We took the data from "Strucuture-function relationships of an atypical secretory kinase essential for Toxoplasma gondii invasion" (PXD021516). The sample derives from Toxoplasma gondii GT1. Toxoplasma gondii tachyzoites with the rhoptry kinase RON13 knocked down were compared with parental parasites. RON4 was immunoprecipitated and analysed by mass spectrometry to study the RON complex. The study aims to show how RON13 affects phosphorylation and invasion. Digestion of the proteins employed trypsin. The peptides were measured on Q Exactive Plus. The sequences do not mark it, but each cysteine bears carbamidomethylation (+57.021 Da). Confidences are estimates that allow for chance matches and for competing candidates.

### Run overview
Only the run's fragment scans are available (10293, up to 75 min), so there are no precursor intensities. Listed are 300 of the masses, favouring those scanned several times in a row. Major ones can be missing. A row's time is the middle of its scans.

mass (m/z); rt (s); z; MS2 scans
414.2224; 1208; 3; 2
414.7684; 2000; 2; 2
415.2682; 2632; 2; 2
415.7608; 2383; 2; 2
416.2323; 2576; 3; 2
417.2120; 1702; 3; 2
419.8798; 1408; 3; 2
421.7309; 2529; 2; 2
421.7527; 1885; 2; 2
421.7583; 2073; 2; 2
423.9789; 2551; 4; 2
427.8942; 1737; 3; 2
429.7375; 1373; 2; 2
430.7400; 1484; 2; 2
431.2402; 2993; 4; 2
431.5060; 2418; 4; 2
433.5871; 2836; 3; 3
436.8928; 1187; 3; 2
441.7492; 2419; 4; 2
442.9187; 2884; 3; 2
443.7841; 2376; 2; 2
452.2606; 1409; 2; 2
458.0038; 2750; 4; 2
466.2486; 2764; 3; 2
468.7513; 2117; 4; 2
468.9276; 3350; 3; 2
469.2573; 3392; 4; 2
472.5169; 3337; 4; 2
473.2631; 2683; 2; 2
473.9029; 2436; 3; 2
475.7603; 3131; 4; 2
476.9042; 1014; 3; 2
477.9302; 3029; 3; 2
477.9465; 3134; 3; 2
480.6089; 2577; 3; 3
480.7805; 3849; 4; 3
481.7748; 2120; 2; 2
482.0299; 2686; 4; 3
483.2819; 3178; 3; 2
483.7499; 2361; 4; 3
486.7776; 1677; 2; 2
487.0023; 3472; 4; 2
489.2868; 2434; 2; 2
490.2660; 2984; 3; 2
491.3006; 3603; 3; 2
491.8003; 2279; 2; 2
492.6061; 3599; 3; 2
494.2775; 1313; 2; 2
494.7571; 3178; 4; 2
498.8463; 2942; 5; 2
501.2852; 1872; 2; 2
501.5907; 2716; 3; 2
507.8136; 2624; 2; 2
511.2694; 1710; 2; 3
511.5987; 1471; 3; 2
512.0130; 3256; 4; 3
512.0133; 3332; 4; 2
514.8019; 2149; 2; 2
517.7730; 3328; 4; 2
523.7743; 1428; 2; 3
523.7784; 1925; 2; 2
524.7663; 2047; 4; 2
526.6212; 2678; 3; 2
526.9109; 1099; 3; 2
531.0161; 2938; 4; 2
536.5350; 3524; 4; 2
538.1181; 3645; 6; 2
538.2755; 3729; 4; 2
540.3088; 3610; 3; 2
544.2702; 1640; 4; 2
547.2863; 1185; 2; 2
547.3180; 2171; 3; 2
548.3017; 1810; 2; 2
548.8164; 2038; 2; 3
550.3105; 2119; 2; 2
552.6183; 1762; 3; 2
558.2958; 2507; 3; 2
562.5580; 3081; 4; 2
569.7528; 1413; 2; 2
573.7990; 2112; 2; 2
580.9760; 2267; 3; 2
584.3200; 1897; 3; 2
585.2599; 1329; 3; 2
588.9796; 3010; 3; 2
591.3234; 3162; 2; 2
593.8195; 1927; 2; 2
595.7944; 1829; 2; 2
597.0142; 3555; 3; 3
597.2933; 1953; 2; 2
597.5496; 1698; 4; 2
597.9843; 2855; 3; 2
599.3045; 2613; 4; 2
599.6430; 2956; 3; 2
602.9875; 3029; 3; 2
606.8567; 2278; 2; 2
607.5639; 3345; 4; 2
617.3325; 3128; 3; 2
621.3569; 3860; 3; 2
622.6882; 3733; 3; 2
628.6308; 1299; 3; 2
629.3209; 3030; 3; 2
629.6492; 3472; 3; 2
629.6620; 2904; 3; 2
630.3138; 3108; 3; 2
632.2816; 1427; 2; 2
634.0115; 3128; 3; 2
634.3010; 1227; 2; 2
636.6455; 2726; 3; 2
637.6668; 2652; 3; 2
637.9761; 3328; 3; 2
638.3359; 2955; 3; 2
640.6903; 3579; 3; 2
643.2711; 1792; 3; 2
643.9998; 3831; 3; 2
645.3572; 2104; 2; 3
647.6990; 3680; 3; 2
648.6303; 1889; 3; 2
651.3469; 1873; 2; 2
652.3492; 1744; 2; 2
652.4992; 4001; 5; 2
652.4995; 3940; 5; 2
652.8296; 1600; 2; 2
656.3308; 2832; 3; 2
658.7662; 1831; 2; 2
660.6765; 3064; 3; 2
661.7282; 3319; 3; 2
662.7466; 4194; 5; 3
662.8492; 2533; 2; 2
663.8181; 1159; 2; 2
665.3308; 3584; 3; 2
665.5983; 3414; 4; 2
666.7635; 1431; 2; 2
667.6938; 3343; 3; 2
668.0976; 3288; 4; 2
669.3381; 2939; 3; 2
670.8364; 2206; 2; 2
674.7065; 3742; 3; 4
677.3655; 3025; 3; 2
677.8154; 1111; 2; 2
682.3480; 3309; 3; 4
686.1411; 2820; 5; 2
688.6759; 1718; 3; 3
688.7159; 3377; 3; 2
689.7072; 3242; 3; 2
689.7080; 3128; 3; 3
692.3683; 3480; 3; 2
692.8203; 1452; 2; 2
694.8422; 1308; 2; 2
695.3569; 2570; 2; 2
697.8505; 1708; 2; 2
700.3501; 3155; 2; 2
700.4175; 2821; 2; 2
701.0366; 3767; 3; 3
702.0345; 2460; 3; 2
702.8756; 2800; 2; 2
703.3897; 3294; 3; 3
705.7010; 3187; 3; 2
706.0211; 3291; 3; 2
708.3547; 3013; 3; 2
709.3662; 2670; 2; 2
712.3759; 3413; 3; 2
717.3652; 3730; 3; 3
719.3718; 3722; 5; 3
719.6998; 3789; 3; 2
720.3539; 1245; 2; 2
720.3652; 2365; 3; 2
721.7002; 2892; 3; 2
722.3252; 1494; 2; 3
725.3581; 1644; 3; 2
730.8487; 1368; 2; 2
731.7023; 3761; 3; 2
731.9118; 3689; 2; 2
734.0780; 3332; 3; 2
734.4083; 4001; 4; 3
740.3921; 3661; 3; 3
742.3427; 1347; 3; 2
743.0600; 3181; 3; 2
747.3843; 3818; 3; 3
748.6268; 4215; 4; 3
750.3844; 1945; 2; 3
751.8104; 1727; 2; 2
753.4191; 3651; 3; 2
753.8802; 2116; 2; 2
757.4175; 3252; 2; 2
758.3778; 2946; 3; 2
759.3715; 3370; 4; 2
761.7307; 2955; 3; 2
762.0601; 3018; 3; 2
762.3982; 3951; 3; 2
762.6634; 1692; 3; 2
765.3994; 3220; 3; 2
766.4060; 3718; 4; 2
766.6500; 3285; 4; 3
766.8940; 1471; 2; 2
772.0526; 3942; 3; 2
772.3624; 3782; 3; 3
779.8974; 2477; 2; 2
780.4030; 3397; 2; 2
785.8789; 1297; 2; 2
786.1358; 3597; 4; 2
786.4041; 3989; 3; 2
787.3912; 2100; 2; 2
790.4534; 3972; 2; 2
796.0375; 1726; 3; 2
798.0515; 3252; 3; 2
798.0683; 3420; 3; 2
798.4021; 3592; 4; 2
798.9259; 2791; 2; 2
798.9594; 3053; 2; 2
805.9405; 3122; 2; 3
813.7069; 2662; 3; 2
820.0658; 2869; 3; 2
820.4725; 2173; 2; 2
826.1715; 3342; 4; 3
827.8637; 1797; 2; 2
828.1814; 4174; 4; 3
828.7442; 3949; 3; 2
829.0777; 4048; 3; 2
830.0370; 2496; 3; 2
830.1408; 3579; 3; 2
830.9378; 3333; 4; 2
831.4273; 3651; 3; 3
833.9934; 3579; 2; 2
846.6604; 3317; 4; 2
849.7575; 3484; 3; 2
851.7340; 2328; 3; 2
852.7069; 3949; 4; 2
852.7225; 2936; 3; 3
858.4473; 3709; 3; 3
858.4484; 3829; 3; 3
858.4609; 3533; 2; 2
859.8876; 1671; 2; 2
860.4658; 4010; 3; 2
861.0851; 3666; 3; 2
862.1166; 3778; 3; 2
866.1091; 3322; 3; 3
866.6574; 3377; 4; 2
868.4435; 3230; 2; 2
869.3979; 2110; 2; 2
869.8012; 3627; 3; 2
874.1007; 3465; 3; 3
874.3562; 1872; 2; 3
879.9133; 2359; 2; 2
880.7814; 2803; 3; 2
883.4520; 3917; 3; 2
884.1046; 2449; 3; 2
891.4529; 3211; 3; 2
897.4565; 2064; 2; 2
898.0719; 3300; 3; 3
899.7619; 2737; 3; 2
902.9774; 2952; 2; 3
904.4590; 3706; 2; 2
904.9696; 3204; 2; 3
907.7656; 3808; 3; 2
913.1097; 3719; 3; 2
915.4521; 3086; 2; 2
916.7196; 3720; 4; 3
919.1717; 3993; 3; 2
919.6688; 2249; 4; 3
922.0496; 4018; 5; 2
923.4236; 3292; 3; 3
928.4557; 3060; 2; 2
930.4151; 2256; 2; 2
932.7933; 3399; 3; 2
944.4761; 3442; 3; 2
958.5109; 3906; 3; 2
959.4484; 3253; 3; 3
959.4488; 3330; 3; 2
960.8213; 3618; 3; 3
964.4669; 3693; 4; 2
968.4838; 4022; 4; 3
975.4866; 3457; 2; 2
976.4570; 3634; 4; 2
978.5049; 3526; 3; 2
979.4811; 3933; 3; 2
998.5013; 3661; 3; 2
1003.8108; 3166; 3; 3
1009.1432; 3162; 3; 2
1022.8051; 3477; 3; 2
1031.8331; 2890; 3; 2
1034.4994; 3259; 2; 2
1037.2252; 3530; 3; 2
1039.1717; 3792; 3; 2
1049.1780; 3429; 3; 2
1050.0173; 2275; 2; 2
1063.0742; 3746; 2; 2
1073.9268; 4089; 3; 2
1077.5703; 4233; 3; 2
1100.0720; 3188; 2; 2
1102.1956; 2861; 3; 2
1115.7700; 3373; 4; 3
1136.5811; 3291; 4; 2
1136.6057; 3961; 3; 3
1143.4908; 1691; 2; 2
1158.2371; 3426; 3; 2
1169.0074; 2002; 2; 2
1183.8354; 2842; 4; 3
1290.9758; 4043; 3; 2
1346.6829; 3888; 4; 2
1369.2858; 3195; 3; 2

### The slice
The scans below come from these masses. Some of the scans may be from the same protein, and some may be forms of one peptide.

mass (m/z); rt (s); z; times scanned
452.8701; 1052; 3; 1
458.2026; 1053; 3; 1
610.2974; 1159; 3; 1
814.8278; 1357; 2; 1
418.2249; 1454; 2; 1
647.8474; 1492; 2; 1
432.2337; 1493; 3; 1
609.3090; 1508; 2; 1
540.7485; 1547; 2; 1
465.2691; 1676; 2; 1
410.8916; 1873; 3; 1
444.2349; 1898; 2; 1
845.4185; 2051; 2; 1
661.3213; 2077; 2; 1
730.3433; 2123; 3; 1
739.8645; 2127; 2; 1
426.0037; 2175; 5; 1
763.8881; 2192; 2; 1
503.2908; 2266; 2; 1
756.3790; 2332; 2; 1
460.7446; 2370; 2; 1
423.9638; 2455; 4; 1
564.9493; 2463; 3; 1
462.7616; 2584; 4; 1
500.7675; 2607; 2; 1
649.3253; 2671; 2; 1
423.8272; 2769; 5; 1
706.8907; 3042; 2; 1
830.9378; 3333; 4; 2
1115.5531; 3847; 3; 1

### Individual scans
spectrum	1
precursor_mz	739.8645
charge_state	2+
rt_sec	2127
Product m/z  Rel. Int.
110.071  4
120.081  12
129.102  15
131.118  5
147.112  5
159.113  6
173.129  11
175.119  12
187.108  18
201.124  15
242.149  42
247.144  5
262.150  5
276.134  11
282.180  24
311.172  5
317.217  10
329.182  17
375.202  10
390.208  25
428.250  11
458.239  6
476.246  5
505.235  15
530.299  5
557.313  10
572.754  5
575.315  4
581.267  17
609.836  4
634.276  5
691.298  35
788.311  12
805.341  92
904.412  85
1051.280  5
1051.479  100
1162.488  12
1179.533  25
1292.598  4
Putative IDs:
1. VSIQFVNGEDQSR, 99%
Assigned peaks: {"y1": 175.119, "y2": 262.150, "y3": 390.208, "y4": 505.235, "y5": 634.276, "y6": 691.298, "y7": 805.341, "y8": 904.412, "y9": 1051.479, "y10": 1179.533, "b2": 187.108, "b4": 428.250, "b5": 575.315, "y7-NH3": 788.311, "y10-H2O++": 581.267, "b3-H2O": 282.180, "b5-H2O": 557.313, "a2": 159.113, "int. SI-CO": 173.129, "int. SI": 201.124, "int. IQ": 242.149, "int. FV": 247.144, "int. QF": 276.134, "int. SIQ-H2O": 311.172, "int. SIQ": 329.182, "int. QFV": 375.202, "int. SIQF": 476.246, "imm F": 120.081}

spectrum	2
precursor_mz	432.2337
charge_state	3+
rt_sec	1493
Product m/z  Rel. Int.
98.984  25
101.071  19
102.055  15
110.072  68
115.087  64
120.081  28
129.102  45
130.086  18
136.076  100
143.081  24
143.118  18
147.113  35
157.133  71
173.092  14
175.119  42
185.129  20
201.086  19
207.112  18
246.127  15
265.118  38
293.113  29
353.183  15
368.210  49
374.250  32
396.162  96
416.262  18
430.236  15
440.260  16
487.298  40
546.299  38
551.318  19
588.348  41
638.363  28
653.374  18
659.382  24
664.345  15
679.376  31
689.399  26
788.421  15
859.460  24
Putative IDs:
1. HSNGPLTTAQIR, 99%
Assigned peaks: {"y1": 175.119, "y3": 416.262, "y4": 487.298, "y5": 588.348, "y6": 689.399, "b4": 396.162, "imm Q": 101.071, "imm H": 110.072}

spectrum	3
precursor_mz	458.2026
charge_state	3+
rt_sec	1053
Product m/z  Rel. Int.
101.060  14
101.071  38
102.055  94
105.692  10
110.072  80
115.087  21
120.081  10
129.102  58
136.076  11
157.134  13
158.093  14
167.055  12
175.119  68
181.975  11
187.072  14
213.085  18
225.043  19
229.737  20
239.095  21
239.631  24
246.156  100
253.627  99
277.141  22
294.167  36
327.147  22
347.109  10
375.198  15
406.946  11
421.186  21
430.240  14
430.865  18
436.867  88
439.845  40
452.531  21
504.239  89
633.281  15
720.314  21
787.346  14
Putative IDs:
1. HRPDM[+15.9949]SEEEAR, 99%
Assigned peaks: {"y1": 175.119, "y2": 246.156, "y3": 375.198, "y4": 504.239, "y5": 633.281, "y6": 720.314, "b2": 294.167, "b4++": 253.627, "b5++": 327.147, "y1-NH3": 158.093, "b2-NH3": 277.141, "prec-CH4SO+++": 436.867, "prec-NH3+++": 452.531, "int. PD": 213.085, "imm E": 102.055, "imm H": 110.072}

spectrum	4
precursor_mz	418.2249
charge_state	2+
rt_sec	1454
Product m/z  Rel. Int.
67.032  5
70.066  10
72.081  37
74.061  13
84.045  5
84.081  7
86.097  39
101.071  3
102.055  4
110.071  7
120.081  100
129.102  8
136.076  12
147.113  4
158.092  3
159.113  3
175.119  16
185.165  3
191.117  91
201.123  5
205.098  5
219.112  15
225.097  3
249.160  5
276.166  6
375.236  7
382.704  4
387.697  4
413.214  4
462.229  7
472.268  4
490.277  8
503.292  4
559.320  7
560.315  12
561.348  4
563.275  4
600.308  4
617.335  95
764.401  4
Putative IDs:
1. AFGGQSLR, 99%
Assigned peaks: {"y1": 175.119, "y3": 375.236, "y4": 503.292, "y5": 560.315, "y6": 617.335, "y7": 764.401, "y7++": 382.704, "b2": 219.112, "y1-NH3": 158.092, "y6-NH3": 600.308, "a2": 191.117, "int. SL": 201.123, "int. FG": 205.098, "imm Q-NH3": 84.045, "imm L/I": 86.097, "imm Q": 101.071, "imm F": 120.081}

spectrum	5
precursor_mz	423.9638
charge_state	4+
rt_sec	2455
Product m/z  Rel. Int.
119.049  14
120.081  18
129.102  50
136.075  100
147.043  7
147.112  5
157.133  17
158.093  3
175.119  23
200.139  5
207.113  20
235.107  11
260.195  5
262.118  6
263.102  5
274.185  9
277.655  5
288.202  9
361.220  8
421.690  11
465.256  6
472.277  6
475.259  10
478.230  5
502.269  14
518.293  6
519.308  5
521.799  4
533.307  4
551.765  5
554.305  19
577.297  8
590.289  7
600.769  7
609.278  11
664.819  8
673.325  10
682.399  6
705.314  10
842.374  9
Putative IDs:
1. YALKDFLHDDNSVR, 99%
Assigned peaks: {"y1": 175.119, "y2": 274.185, "y3": 361.220, "y4": 475.259, "y5": 590.289, "y6": 705.314, "y7": 842.374, "y7++": 421.690, "y8++": 478.230, "y9++": 551.765, "y10++": 609.278, "y11++": 673.325, "b2": 235.107, "y1-NH3": 158.093, "y10-NH3++": 600.769, "y11-NH3++": 664.819, "a2": 207.113, "int. DF": 263.102, "imm F": 120.081, "imm Y": 136.075}

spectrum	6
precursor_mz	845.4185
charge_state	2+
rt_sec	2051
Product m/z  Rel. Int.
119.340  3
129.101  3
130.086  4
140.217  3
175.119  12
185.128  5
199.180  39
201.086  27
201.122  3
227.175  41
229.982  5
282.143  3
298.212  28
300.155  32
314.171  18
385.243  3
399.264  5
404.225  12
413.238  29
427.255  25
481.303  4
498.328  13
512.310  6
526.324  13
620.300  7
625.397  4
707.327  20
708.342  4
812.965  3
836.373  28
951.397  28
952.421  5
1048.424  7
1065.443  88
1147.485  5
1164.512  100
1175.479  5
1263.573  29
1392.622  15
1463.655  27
Putative IDs:
1. LLAEVVNDESSETQR, 99%
Assigned peaks: {"y1": 175.119, "y3": 404.225, "y5": 620.300, "y6": 707.327, "y7": 836.373, "y8": 951.397, "y9": 1065.443, "y10": 1164.512, "y11": 1263.573, "y12": 1392.622, "y13": 1463.655, "b2": 227.175, "b3": 298.212, "b4": 427.255, "b5": 526.324, "b6": 625.397, "y9-NH3": 1048.424, "y10-NH3": 1147.485, "a2": 199.180, "a5": 498.328, "int. LA": 185.128, "int. AE": 201.086, "int. AEV-H2O": 282.143, "int. AEV": 300.155, "int. LAE": 314.171, "int. LAEV": 413.238}

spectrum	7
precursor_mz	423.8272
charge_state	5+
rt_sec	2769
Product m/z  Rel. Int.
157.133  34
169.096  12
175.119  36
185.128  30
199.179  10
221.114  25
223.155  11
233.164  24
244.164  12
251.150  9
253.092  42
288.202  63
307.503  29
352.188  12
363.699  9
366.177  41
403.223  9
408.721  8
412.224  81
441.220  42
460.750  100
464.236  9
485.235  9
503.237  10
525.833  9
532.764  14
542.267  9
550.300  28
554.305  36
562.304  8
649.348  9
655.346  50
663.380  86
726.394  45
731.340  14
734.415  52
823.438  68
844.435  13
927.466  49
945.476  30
Putative IDs:
1. DHIHLDLTHLPPATLHER, 99%
Assigned peaks: {"y1": 175.119, "y3": 441.220, "y3++": 221.114, "y4": 554.305, "y5": 655.346, "y6": 726.394, "y6++": 363.699, "y7": 823.438, "y7++": 412.224, "y8++": 460.750, "y8+++": 307.503, "b2": 253.092, "b3": 366.177, "b4": 503.237, "b6": 731.340, "b7": 844.435, "b8": 945.476, "y7-H2O++": 403.223, "b8-H2O": 927.466, "b8-H2O++": 464.236, "b9-H2O++": 532.764, "int. PA": 169.096, "int. HI-CO": 223.155, "int. HI": 251.150}

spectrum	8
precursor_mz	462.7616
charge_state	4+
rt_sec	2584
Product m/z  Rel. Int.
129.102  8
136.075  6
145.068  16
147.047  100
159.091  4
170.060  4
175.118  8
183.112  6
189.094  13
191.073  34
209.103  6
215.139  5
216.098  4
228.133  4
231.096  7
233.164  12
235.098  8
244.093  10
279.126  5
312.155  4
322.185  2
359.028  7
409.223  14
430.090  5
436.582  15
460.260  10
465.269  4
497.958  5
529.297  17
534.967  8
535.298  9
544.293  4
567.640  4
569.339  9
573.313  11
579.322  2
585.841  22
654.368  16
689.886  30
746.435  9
Putative IDs:
1. LNEIAHIQFGRPPSLR, 99%
Assigned peaks: {"y1": 175.118, "y5": 569.339, "y8++": 465.269, "y9++": 529.297, "y10++": 585.841, "y11++": 654.368, "y11+++": 436.582, "y12++": 689.886, "y13++": 746.435, "y13+++": 497.958, "b2": 228.133, "int. IAH": 322.185}

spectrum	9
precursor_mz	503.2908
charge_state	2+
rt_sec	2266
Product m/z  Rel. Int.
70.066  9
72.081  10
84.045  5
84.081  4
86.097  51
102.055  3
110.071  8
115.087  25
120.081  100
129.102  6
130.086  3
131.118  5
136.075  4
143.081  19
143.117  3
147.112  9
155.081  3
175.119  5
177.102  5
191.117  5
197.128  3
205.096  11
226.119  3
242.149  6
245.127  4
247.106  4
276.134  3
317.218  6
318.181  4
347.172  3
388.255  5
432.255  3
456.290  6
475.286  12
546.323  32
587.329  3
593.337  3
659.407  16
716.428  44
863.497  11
Putative IDs:
1. AAFGLASAGIK, 99%
Assigned peaks: {"y1": 147.112, "y3": 317.218, "y4": 388.255, "y5": 475.286, "y6": 546.323, "y7": 659.407, "y8": 716.428, "y9": 863.497, "y9++": 432.255, "b2": 143.081, "b4": 347.172, "y1-H2O": 129.102, "y1-NH3": 130.086, "a2": 115.087, "int. FG-CO": 177.102, "int. FG": 205.096, "int. GLA": 242.149, "int. AFG": 276.134, "int. FGL": 318.181, "imm K-NH3": 84.081, "imm L/I": 86.097, "imm F": 120.081}

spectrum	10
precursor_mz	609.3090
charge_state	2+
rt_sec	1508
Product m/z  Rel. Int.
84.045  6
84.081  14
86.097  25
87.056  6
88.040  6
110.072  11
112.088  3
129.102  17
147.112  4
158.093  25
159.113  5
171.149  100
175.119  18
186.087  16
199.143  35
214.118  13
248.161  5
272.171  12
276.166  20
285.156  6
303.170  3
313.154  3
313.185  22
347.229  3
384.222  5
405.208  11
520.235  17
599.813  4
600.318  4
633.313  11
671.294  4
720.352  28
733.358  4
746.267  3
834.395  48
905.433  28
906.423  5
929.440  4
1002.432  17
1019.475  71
Putative IDs:
1. VVNANSLDETR, 99%
Assigned peaks: {"y1": 175.119, "y2": 276.166, "y3": 405.208, "y4": 520.235, "y5": 633.313, "y6": 720.352, "y7": 834.395, "y8": 905.433, "y9": 1019.475, "b2": 199.143, "b3": 313.185, "b4": 384.222, "y1-NH3": 158.093, "a2": 171.149, "int. NA": 186.087, "int. VN": 214.118, "int. VNA": 285.156, "imm E-H2O": 84.045, "imm L/I": 86.097, "imm N": 87.056, "imm D": 88.040, "imm R-NH3": 112.088}

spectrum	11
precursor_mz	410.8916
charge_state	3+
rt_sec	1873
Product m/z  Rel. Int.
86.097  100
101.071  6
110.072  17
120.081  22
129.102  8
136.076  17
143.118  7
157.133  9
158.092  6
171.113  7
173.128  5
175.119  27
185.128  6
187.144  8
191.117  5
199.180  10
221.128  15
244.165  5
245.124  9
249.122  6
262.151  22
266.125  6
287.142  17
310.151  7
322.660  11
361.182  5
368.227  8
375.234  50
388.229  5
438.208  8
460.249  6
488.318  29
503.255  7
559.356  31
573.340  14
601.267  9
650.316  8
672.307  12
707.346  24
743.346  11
Putative IDs:
1. TAHQYAALLSR, 99%
Assigned peaks: {"y1": 175.119, "y2": 262.151, "y3": 375.234, "y4": 488.318, "y5": 559.356, "b3": 310.151, "b4": 438.208, "b5": 601.267, "b6": 672.307, "b7": 743.346, "y1-NH3": 158.092, "y2-NH3": 245.124, "y7-H2O++": 388.229, "int. AL-CO": 157.133, "int. AL": 185.128, "int. HQ": 266.125, "imm L/I": 86.097, "imm Q": 101.071, "imm H": 110.072, "imm Y": 136.076}

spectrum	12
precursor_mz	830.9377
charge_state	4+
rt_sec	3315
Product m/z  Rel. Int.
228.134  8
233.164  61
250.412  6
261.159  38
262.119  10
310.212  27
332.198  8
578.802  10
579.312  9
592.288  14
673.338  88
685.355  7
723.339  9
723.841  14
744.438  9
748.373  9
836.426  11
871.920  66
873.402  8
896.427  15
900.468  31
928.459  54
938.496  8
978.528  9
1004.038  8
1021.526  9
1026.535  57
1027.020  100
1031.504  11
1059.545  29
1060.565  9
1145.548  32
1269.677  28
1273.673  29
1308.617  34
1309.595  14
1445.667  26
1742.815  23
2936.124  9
Putative IDs:
1. IFAGVNAEKEPIPVLPTVHYNMGGIPTNWR, 90%
Assigned peaks: {"y5": 673.338, "y8": 900.468, "y9": 1031.504, "y10": 1145.548, "y11": 1308.617, "y12": 1445.667, "y12++": 723.339, "y15": 1742.815, "y15++": 871.920, "y16++": 928.459, "y18++": 1026.535, "b2": 261.159, "b3": 332.198, "b10": 1059.545, "b11++": 578.802, "b12": 1269.677, "a2": 233.164, "int. AGV": 228.134, "int. IPV": 310.212, "y12++ isotope": 723.841}

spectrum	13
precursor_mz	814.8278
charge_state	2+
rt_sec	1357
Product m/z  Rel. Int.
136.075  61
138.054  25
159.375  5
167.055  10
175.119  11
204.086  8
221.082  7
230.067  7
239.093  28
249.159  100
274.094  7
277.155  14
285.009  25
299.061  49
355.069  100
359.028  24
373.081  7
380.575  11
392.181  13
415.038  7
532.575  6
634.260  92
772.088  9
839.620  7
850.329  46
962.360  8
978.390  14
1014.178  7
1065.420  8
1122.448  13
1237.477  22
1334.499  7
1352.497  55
Putative IDs:
1. YIDDGSQSEPSCDR, 99%
Assigned peaks: {"y1": 175.119, "y5": 634.260, "y7": 850.329, "y8": 978.390, "y9": 1065.420, "y10": 1122.448, "y11": 1237.477, "y12": 1352.497, "b2": 277.155, "b3": 392.181, "y12-H2O": 1334.499, "a2": 249.159, "imm Y": 136.075}

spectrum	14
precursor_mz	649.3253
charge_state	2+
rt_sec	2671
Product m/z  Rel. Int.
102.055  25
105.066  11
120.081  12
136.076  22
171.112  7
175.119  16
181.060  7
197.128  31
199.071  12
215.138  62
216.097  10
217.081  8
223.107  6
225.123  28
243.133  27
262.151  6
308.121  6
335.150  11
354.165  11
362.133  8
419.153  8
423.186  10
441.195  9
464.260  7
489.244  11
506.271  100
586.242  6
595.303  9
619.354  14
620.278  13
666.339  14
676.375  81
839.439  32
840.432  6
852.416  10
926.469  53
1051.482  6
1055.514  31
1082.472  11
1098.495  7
Putative IDs:
1. ELESYGLPFSR, 99%
Assigned peaks: {"y1": 175.119, "y2": 262.151, "y4": 506.271, "y5": 619.354, "y6": 676.375, "y7": 839.439, "y8": 926.469, "y9": 1055.514, "b2": 243.133, "y4-NH3": 489.244, "b2-H2O": 225.123, "b3-H2O": 354.165, "b4-H2O": 441.195, "a1": 102.055, "a2": 215.138, "int. GL": 171.112, "int. ES-H2O": 199.071, "int. ES": 217.081, "int. SYG": 308.121, "imm F": 120.081, "imm Y": 136.076}

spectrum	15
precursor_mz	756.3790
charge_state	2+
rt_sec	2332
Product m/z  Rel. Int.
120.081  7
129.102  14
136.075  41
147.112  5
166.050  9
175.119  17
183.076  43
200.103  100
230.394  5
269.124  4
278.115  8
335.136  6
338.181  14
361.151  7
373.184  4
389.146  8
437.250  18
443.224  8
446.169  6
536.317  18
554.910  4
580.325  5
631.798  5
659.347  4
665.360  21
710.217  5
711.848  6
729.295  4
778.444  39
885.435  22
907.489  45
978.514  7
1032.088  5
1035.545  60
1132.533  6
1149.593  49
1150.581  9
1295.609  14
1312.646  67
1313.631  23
Putative IDs:
1. AQYNGAELEVVYR, 99%
Assigned peaks: {"y1": 175.119, "y2": 338.181, "y3": 437.250, "y4": 536.317, "y5": 665.360, "y6": 778.444, "y7": 907.489, "y8": 978.514, "y9": 1035.545, "y10": 1149.593, "y11": 1312.646, "b2": 200.103, "y11-NH3": 1295.609, "y12-H2O++": 711.848, "b2-NH3": 183.076, "int. YN": 278.115, "int. YNG": 335.136, "imm Y": 136.075}

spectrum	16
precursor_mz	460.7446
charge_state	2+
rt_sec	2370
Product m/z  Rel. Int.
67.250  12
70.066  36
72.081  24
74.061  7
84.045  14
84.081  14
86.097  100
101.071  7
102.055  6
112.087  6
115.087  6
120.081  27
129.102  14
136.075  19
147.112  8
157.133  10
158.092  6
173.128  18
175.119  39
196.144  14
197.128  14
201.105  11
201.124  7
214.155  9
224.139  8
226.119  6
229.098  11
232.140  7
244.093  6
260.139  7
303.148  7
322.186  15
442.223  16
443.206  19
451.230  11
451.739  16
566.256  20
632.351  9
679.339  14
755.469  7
Putative IDs:
1. QLLDEFR, 99%
Assigned peaks: {"y1": 175.119, "y2": 322.186, "y3": 451.230, "y4": 566.256, "y5": 679.339, "y1-NH3": 158.092, "b2-H2O": 224.139, "a1": 101.071, "a2": 214.155, "prec-H2O++": 451.739, "imm E-H2O": 84.045, "imm L/I": 86.097, "imm E": 102.055, "imm R-NH3": 112.087, "imm F": 120.081}

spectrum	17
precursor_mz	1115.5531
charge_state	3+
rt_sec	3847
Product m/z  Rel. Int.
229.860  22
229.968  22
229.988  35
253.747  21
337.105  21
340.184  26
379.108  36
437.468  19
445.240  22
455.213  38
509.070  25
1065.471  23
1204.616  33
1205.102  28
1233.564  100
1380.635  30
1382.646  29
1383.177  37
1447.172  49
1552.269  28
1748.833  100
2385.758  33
Putative IDs:
1. AGLPLEDLEFVQFHPTGIFPAGCLITEGCR, 60%
Assigned peaks: {"y9": 1065.471, "y11": 1233.564, "y12": 1380.635, "y16": 1748.833, "y24++": 1382.646, "y25++": 1447.172, "y27++": 1552.269, "int. PLE": 340.184, "int. PLED": 455.213}

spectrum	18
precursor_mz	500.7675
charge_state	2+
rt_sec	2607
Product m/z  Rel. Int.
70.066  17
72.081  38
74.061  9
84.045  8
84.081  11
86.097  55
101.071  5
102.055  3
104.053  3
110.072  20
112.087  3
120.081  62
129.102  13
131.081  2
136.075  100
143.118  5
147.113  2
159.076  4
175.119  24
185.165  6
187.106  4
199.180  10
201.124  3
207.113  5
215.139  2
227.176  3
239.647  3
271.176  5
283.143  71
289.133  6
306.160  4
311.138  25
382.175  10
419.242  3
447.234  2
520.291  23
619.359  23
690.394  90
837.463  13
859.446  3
Putative IDs:
1. YFAVTLMR, 99%
Assigned peaks: {"y1": 175.119, "y2": 306.160, "y3": 419.242, "y4": 520.291, "y5": 619.359, "y6": 690.394, "y7": 837.463, "b2": 311.138, "b3": 382.175, "y2-NH3": 289.133, "a2": 283.143, "int. VT": 201.124, "int. TL": 215.139, "imm V": 72.081, "imm T": 74.061, "imm L/I": 86.097, "imm M": 104.053, "imm R-NH3": 112.087, "imm F": 120.081, "imm Y": 136.075}

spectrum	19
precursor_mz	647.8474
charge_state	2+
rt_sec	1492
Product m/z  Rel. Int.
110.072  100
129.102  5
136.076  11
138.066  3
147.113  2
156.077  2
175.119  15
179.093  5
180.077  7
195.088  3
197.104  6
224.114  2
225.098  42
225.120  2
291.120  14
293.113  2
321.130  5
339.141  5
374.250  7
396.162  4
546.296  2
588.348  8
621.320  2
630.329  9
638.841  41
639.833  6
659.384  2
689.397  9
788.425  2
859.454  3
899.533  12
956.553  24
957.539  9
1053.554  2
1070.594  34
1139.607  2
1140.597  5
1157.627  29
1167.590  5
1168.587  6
The same neutral mass as scan 2, at another charge and at about the same time. The peaks in common include scan 2's b4, y1, y5 and y6.
Putative IDs:
1. HSNGPLTTAQIR, 99%
Assigned peaks: {"y1": 175.119, "y5": 588.348, "y6": 689.397, "y8": 899.533, "y9": 956.553, "y10": 1070.594, "y11": 1157.627, "b2": 225.098, "b3": 339.141, "b4": 396.162, "y11-H2O": 1139.607, "y11-NH3": 1140.597, "b3-H2O": 321.130, "a2": 197.104, "prec-H2O++": 638.841, "imm H": 110.072}

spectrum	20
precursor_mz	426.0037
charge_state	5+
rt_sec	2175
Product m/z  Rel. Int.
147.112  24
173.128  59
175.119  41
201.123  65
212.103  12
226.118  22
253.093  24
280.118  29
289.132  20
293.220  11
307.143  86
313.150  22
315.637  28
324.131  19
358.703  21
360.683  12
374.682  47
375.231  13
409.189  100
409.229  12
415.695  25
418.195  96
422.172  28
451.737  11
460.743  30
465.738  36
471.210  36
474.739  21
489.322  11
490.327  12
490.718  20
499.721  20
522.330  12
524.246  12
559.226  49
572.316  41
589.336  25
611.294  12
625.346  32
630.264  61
Putative IDs:
1. TGHAMLHSLYGQSLAHDCK, 99%
Assigned peaks: {"y1": 147.112, "y2": 307.143, "y3": 422.172, "y4": 559.226, "y4++": 280.118, "y5": 630.264, "y5++": 315.637, "y7++": 415.695, "b6": 611.294, "b7++": 374.682, "b8++": 418.195, "b9++": 474.739, "y2-H2O": 289.132, "y8-NH3++": 471.210, "y9-NH3++": 499.721, "b8-H2O++": 409.189, "b9-H2O++": 465.738, "int. SL-CO": 173.128, "int. SL": 201.123, "int. HD": 253.093, "int. AHD": 324.131}

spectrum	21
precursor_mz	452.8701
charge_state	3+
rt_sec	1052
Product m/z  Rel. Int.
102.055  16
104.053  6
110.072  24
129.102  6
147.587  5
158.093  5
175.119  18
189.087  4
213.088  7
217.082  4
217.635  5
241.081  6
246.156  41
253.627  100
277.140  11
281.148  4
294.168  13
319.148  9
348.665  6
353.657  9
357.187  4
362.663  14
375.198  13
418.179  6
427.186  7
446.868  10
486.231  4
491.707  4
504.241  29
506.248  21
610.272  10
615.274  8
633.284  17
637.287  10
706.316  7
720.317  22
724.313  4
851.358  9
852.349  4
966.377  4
Relative to scan 3, the neutral mass is about 16.00 Da lighter. Recurring here: that scan's b2, b4++, y1, y2, y3, y4, y5 and y6. Moved by the same mass, divided by the ion's charge: scan 3's b5++ to 319.148.
Putative IDs:
1. HRPDMSEEEAR, 99%
Assigned peaks: {"y1": 175.119, "y2": 246.156, "y3": 375.198, "y4": 504.241, "y5": 633.284, "y6": 720.317, "y7": 851.358, "y8": 966.377, "y10++": 610.272, "b2": 294.168, "b2++": 147.587, "b4": 506.248, "b4++": 253.627, "b5": 637.287, "b5++": 319.148, "b6": 724.313, "b6++": 362.663, "b7++": 427.186, "b8++": 491.707, "y1-NH3": 158.093, "y3-H2O": 357.187, "y4-H2O": 486.231, "y5-H2O": 615.274, "b2-NH3": 277.140, "b6-H2O": 706.316, "b6-H2O++": 353.657, "b7-H2O++": 418.179, "prec-H2O+++": 446.868, "int. SE-CO": 189.087, "int. PD": 213.088, "int. SE": 217.082, "imm E": 102.055, "imm M": 104.053, "imm H": 110.072}

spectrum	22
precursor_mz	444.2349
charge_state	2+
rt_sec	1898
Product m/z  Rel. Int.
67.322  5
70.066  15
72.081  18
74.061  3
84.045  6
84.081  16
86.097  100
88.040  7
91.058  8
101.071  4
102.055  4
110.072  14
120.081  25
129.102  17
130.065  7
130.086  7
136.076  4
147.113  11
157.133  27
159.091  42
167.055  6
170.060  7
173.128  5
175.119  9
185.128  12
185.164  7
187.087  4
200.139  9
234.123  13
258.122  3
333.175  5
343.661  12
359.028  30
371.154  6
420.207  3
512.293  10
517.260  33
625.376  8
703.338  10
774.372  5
Putative IDs:
1. LAWPSGEK, 99%
Assigned peaks: {"y1": 147.113, "y3": 333.175, "y4": 420.207, "y5": 517.260, "y6": 703.338, "y7": 774.372, "b2": 185.128, "y1-H2O": 129.102, "y1-NH3": 130.086, "y6-NH3++": 343.661, "a2": 157.133, "int. AW": 258.122, "int. PSGE": 371.154, "imm P": 70.066, "imm E-H2O": 84.045, "imm K-NH3": 84.081, "imm L/I": 86.097, "imm E": 102.055, "imm W": 159.091}

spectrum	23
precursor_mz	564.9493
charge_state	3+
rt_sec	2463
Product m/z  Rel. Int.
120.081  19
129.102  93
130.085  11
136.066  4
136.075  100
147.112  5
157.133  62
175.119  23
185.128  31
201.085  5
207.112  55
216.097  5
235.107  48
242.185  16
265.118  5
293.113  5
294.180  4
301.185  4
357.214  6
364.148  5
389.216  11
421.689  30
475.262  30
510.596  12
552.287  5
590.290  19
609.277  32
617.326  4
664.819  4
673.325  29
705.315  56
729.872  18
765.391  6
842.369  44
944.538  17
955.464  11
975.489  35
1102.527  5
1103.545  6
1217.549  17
The same neutral mass as scan 5, at another charge and at about the same time. The peaks in common include scan 5's y1, y4, y5, y6, y7, y7++, y10++ and y11++.
Putative IDs:
1. YALKDFLHDDNSVR, 99%
Assigned peaks: {"y1": 175.119, "y4": 475.262, "y5": 590.290, "y6": 705.315, "y7": 842.369, "y7++": 421.689, "y8": 955.464, "y9": 1102.527, "y10": 1217.549, "y10++": 609.277, "y11++": 673.325, "y12++": 729.872, "y13++": 765.391, "y13+++": 510.596, "b2": 235.107, "b9": 1103.545, "b9++": 552.287, "y11-NH3++": 664.819, "a2": 207.112, "int. AL-CO": 157.133, "int. AL": 185.128, "int. LK": 242.185, "int. LKD": 357.214, "imm F": 120.081, "imm Y": 136.075}

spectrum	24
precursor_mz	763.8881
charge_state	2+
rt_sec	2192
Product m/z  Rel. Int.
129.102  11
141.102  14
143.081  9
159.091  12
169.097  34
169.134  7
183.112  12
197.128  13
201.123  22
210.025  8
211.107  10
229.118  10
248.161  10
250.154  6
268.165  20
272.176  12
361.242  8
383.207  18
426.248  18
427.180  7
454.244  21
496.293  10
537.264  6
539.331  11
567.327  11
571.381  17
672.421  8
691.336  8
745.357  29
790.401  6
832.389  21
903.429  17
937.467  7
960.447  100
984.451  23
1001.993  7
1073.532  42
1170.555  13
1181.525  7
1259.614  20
Putative IDs:
1. APVWLGASPANSSNR, 99%
Assigned peaks: {"y7": 745.357, "y8": 832.389, "y9": 903.429, "y10": 960.447, "y11": 1073.532, "y11++": 537.264, "y12": 1259.614, "b2": 169.097, "b3": 268.165, "b4": 454.244, "b5": 567.327, "b3-H2O": 250.154, "a2": 141.102, "a4": 426.248, "a5": 539.331, "int. PV-CO": 169.134, "int. PV": 197.128, "int. PVW": 383.207, "int. PVWL": 496.293, "imm W": 159.091}

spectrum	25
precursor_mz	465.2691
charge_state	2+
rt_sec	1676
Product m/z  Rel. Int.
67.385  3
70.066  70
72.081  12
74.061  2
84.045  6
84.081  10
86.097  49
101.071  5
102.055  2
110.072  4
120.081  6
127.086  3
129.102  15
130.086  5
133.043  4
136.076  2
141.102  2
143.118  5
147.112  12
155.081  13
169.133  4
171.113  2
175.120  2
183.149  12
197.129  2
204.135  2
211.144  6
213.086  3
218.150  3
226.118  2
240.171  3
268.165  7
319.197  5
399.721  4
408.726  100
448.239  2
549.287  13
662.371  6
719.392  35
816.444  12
Putative IDs:
1. LPGITETAK, 99%
Assigned peaks: {"y1": 147.112, "y2": 218.150, "y3": 319.197, "y4": 448.239, "y5": 549.287, "y6": 662.371, "y7": 719.392, "y8": 816.444, "y8++": 408.726, "b2": 211.144, "b3": 268.165, "y1-H2O": 129.102, "y1-NH3": 130.086, "y8-H2O++": 399.721, "a2": 183.149, "a3": 240.171, "int. PG-CO": 127.086, "int. GI-CO": 143.118, "int. PG": 155.081, "int. GI": 171.113, "imm P": 70.066, "imm T": 74.061, "imm E-H2O": 84.045, "imm K-NH3": 84.081, "imm L/I": 86.097, "imm E": 102.055}

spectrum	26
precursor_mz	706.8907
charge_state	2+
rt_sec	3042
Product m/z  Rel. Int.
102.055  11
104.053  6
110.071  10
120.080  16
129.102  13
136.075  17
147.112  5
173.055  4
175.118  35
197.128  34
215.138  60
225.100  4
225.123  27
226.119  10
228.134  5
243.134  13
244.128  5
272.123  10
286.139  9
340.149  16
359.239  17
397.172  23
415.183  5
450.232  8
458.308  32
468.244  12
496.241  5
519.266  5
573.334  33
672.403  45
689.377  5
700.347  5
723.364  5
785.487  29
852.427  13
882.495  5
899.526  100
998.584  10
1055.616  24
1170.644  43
Putative IDs:
1. EIDGVNLVDVALR, 99%
Assigned peaks: {"y1": 175.118, "y3": 359.239, "y4": 458.308, "y5": 573.334, "y6": 672.403, "y7": 785.487, "y8": 899.526, "y10": 1055.616, "y11": 1170.644, "b2": 243.134, "b4": 415.183, "y8-NH3": 882.495, "b2-H2O": 225.123, "b3-H2O": 340.149, "b4-H2O": 397.172, "b5-H2O": 496.241, "b7-H2O": 723.364, "a1": 102.055, "a2": 215.138, "int. DG": 173.055, "int. NL": 228.134, "int. DGV": 272.123, "int. IDG": 286.139}

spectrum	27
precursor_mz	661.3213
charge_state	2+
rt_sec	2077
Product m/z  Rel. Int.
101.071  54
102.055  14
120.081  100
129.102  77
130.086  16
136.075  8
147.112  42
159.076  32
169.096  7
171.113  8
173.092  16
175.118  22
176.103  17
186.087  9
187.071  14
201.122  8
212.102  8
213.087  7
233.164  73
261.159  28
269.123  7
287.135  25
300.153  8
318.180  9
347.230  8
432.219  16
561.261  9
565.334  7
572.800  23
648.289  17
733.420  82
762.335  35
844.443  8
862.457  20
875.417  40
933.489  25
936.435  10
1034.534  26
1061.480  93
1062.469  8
Putative IDs:
1. FLGELNSEAGER, 99%
Assigned peaks: {"y1": 175.118, "y4": 432.219, "y5": 561.261, "y6": 648.289, "y7": 762.335, "y8": 875.417, "y10": 1061.480, "b2": 261.159, "b3": 318.180, "y2-NH3": 287.135, "a2": 233.164, "int. GE-CO": 159.076, "int. LG": 171.113, "int. GE": 187.071, "int. LGE": 300.153, "imm E": 102.055, "imm F": 120.081}

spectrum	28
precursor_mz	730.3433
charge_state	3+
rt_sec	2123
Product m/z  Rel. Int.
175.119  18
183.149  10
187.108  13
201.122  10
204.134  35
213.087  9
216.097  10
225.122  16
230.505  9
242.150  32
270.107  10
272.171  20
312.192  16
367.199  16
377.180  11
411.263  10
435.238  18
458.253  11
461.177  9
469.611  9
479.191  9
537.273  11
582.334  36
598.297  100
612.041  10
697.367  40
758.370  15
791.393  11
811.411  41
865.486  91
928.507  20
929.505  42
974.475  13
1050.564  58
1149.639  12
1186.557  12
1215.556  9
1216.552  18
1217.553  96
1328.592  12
Putative IDs:
1. SKDLEQGSTGPDYNVYYPR, 99%
Assigned peaks: {"y1": 175.119, "y2": 272.171, "y3": 435.238, "y4": 598.297, "y5": 697.367, "y6": 811.411, "y7": 974.475, "y9": 1186.557, "b7": 758.370, "b12": 1215.556, "int. GPD": 270.107, "int. YNV": 377.180}

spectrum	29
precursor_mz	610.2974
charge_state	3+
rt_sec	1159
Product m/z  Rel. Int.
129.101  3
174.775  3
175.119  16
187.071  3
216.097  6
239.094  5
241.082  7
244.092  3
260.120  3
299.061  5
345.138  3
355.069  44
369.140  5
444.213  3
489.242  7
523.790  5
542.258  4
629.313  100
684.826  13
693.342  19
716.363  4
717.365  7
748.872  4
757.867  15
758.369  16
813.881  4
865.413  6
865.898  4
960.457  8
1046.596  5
Putative IDs:
1. VSQEQPSGSVGSERPER, 90%
Assigned peaks: {"y1": 175.119, "y12++": 629.313, "y13++": 693.342, "y14++": 757.867, "y16++": 865.413, "b4": 444.213, "y13-NH3++": 684.826, "y14-H2O++": 748.872, "int. SQ": 216.097, "y14++ isotope": 758.369}

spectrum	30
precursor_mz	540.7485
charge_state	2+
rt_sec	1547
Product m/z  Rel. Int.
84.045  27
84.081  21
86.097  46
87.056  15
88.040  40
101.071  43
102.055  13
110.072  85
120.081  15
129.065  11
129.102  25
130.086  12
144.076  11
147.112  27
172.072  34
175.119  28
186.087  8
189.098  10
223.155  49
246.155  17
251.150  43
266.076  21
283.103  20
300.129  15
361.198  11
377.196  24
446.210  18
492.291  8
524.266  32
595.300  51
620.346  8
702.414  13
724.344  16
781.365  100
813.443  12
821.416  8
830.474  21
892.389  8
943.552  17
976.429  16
Putative IDs:
1. NGQGEAFMAR, 99%
Assigned peaks: {"y1": 175.119, "y2": 246.155, "y3": 377.196, "y4": 524.266, "y5": 595.300, "y6": 724.344, "y7": 781.365, "b2": 172.072, "b3": 300.129, "y8-NH3": 892.389, "y8-H2O++": 446.210, "b3-NH3": 283.103, "a1": 87.056, "a2": 144.076, "int. GQ": 186.087, "imm E-H2O": 84.045, "imm Q": 101.071, "imm E": 102.055, "imm F": 120.081}
Probably mixed in: HLQIQNSLK, charge 2, m/z 540.81; its peaks: y1 147.112, b2 251.150, b4 492.291, b5 620.346, y6 702.414, y7 830.474, y8 943.552

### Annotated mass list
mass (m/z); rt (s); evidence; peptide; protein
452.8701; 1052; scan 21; HRPDMSEEEAR; Proteasome subunit beta (S7UUN4)
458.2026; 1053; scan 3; HRPDM[+15.9949]SEEEAR; Proteasome subunit beta (S7UUN4)
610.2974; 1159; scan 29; VSQEQPSGSVGSERPER; Sec23/Sec24 trunk domain-containing protein (S7UX19)
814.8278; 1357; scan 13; YIDDGSQSEPSCDR; Uncharacterized protein (S7UHZ7)
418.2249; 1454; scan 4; AFGGQSLR; Succinate dehydrogenase [ubiquinone] flavoprotein subunit, mitochondrial (A0A125YLN0)
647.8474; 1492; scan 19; HSNGPLTTAQIR; Succinate dehydrogenase [ubiquinone] flavoprotein subunit, mitochondrial (A0A125YLN0)
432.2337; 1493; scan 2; HSNGPLTTAQIR; Succinate dehydrogenase [ubiquinone] flavoprotein subunit, mitochondrial (A0A125YLN0)
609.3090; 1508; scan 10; VVNANSLDETR; Sec23/Sec24 trunk domain-containing protein (S7UX19)
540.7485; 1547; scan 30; NGQGEAFMAR; Succinate dehydrogenase [ubiquinone] flavoprotein subunit, mitochondrial (A0A125YLN0)
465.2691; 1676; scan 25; LPGITETAK; Succinate dehydrogenase [ubiquinone] flavoprotein subunit, mitochondrial (A0A125YLN0)
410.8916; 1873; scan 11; TAHQYAALLSR; Proteasome subunit beta (S7UUN4)
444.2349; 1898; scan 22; LAWPSGEK; Uncharacterized protein (S7UHZ7)
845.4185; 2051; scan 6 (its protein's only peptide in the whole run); LLAEVVNDESSETQR; XPA binding protein 2 family protein (S7UI45) (rests on one peptide)
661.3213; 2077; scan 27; FLGELNSEAGER; Sec23/Sec24 trunk domain-containing protein (S7UX19)
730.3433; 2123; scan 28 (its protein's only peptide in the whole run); SKDLEQGSTGPDYNVYYPR; Transmembrane protein (S7UVJ3) (rests on one peptide)
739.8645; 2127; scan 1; VSIQFVNGEDQSR; Uncharacterized protein (S7UHZ7)
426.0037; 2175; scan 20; TGHAMLHSLYGQSLAHDCK; Succinate dehydrogenase [ubiquinone] flavoprotein subunit, mitochondrial (A0A125YLN0)
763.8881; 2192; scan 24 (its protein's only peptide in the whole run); APVWLGASPANSSNR; KHDC4/BBP-like KH-domain type I domain-containing protein (S7W5P4) (rests on one peptide)
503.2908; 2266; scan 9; AAFGLASAGIK; Succinate dehydrogenase [ubiquinone] flavoprotein subunit, mitochondrial (A0A125YLN0)
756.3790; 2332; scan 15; AQYNGAELEVVYR; Uncharacterized protein (S7UHZ7)
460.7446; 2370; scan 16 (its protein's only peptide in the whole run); QLLDEFR; Zinc finger (CCCH type) motif-containing protein (S7WHJ3) (rests on one peptide)
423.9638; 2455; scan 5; YALKDFLHDDNSVR; Proteasome subunit beta (S7UUN4)
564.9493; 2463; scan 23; YALKDFLHDDNSVR; Proteasome subunit beta (S7UUN4)
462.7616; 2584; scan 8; LNEIAHIQFGRPPSLR; Uncharacterized protein (S7UHZ7)
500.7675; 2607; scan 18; YFAVTLMR; Proteasome subunit beta (S7UUN4)
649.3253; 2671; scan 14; ELESYGLPFSR; Succinate dehydrogenase [ubiquinone] flavoprotein subunit, mitochondrial (A0A125YLN0)
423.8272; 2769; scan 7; DHIHLDLTHLPPATLHER; Succinate dehydrogenase [ubiquinone] flavoprotein subunit, mitochondrial (A0A125YLN0)
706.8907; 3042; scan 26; EIDGVNLVDVALR; Uncharacterized protein (S7UHZ7)
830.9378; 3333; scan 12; IFAGVNAEKEPIPVLPTVHYNMGGIPTNWR; Succinate dehydrogenase [ubiquinone] flavoprotein subunit, mitochondrial (A0A125YLN0)
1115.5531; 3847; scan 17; AGLPLEDLEFVQFHPTGIFPAGCLITEGCR (uncertain); Succinate dehydrogenase [ubiquinone] flavoprotein subunit, mitochondrial (A0A125YLN0), if the peptide is right

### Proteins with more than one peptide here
- Scans 1, 8, 13, 15, 22 and 26: 6 peptides of Uncharacterized protein (TGGT1_265520, S7UHZ7). These scans cover residues 21-28, 114-126, 165-177, 215-243 and 494-507 of its 512 residues.
- Scans 2, 4, 7, 9, 12, 14, 19, 20, 25 and 30: 9 peptides of Succinate dehydrogenase [ubiquinone] flavoprotein subunit, mitochondrial (TGGT1_215590, A0A125YLN0). These scans cover residues 88-98, 164-174, 184-191, 208-226, 336-345, 378-434 and 521-532 of its 669 residues. Scan 17 may belong here too.
- Scans 3, 5, 11, 18, 21 and 23: 4 peptides of Proteasome subunit beta (TGGT1_280710, S7UUN4). These scans cover residues 97-121, 184-191 and 194-204 of its 266 residues.
- Scans 10, 27 and 29: 3 peptides of Sec23/Sec24 trunk domain-containing protein (TGGT1_226510, S7UX19). These scans cover residues 321-337, 1008-1019 and 1496-1506 of its 1540 residues.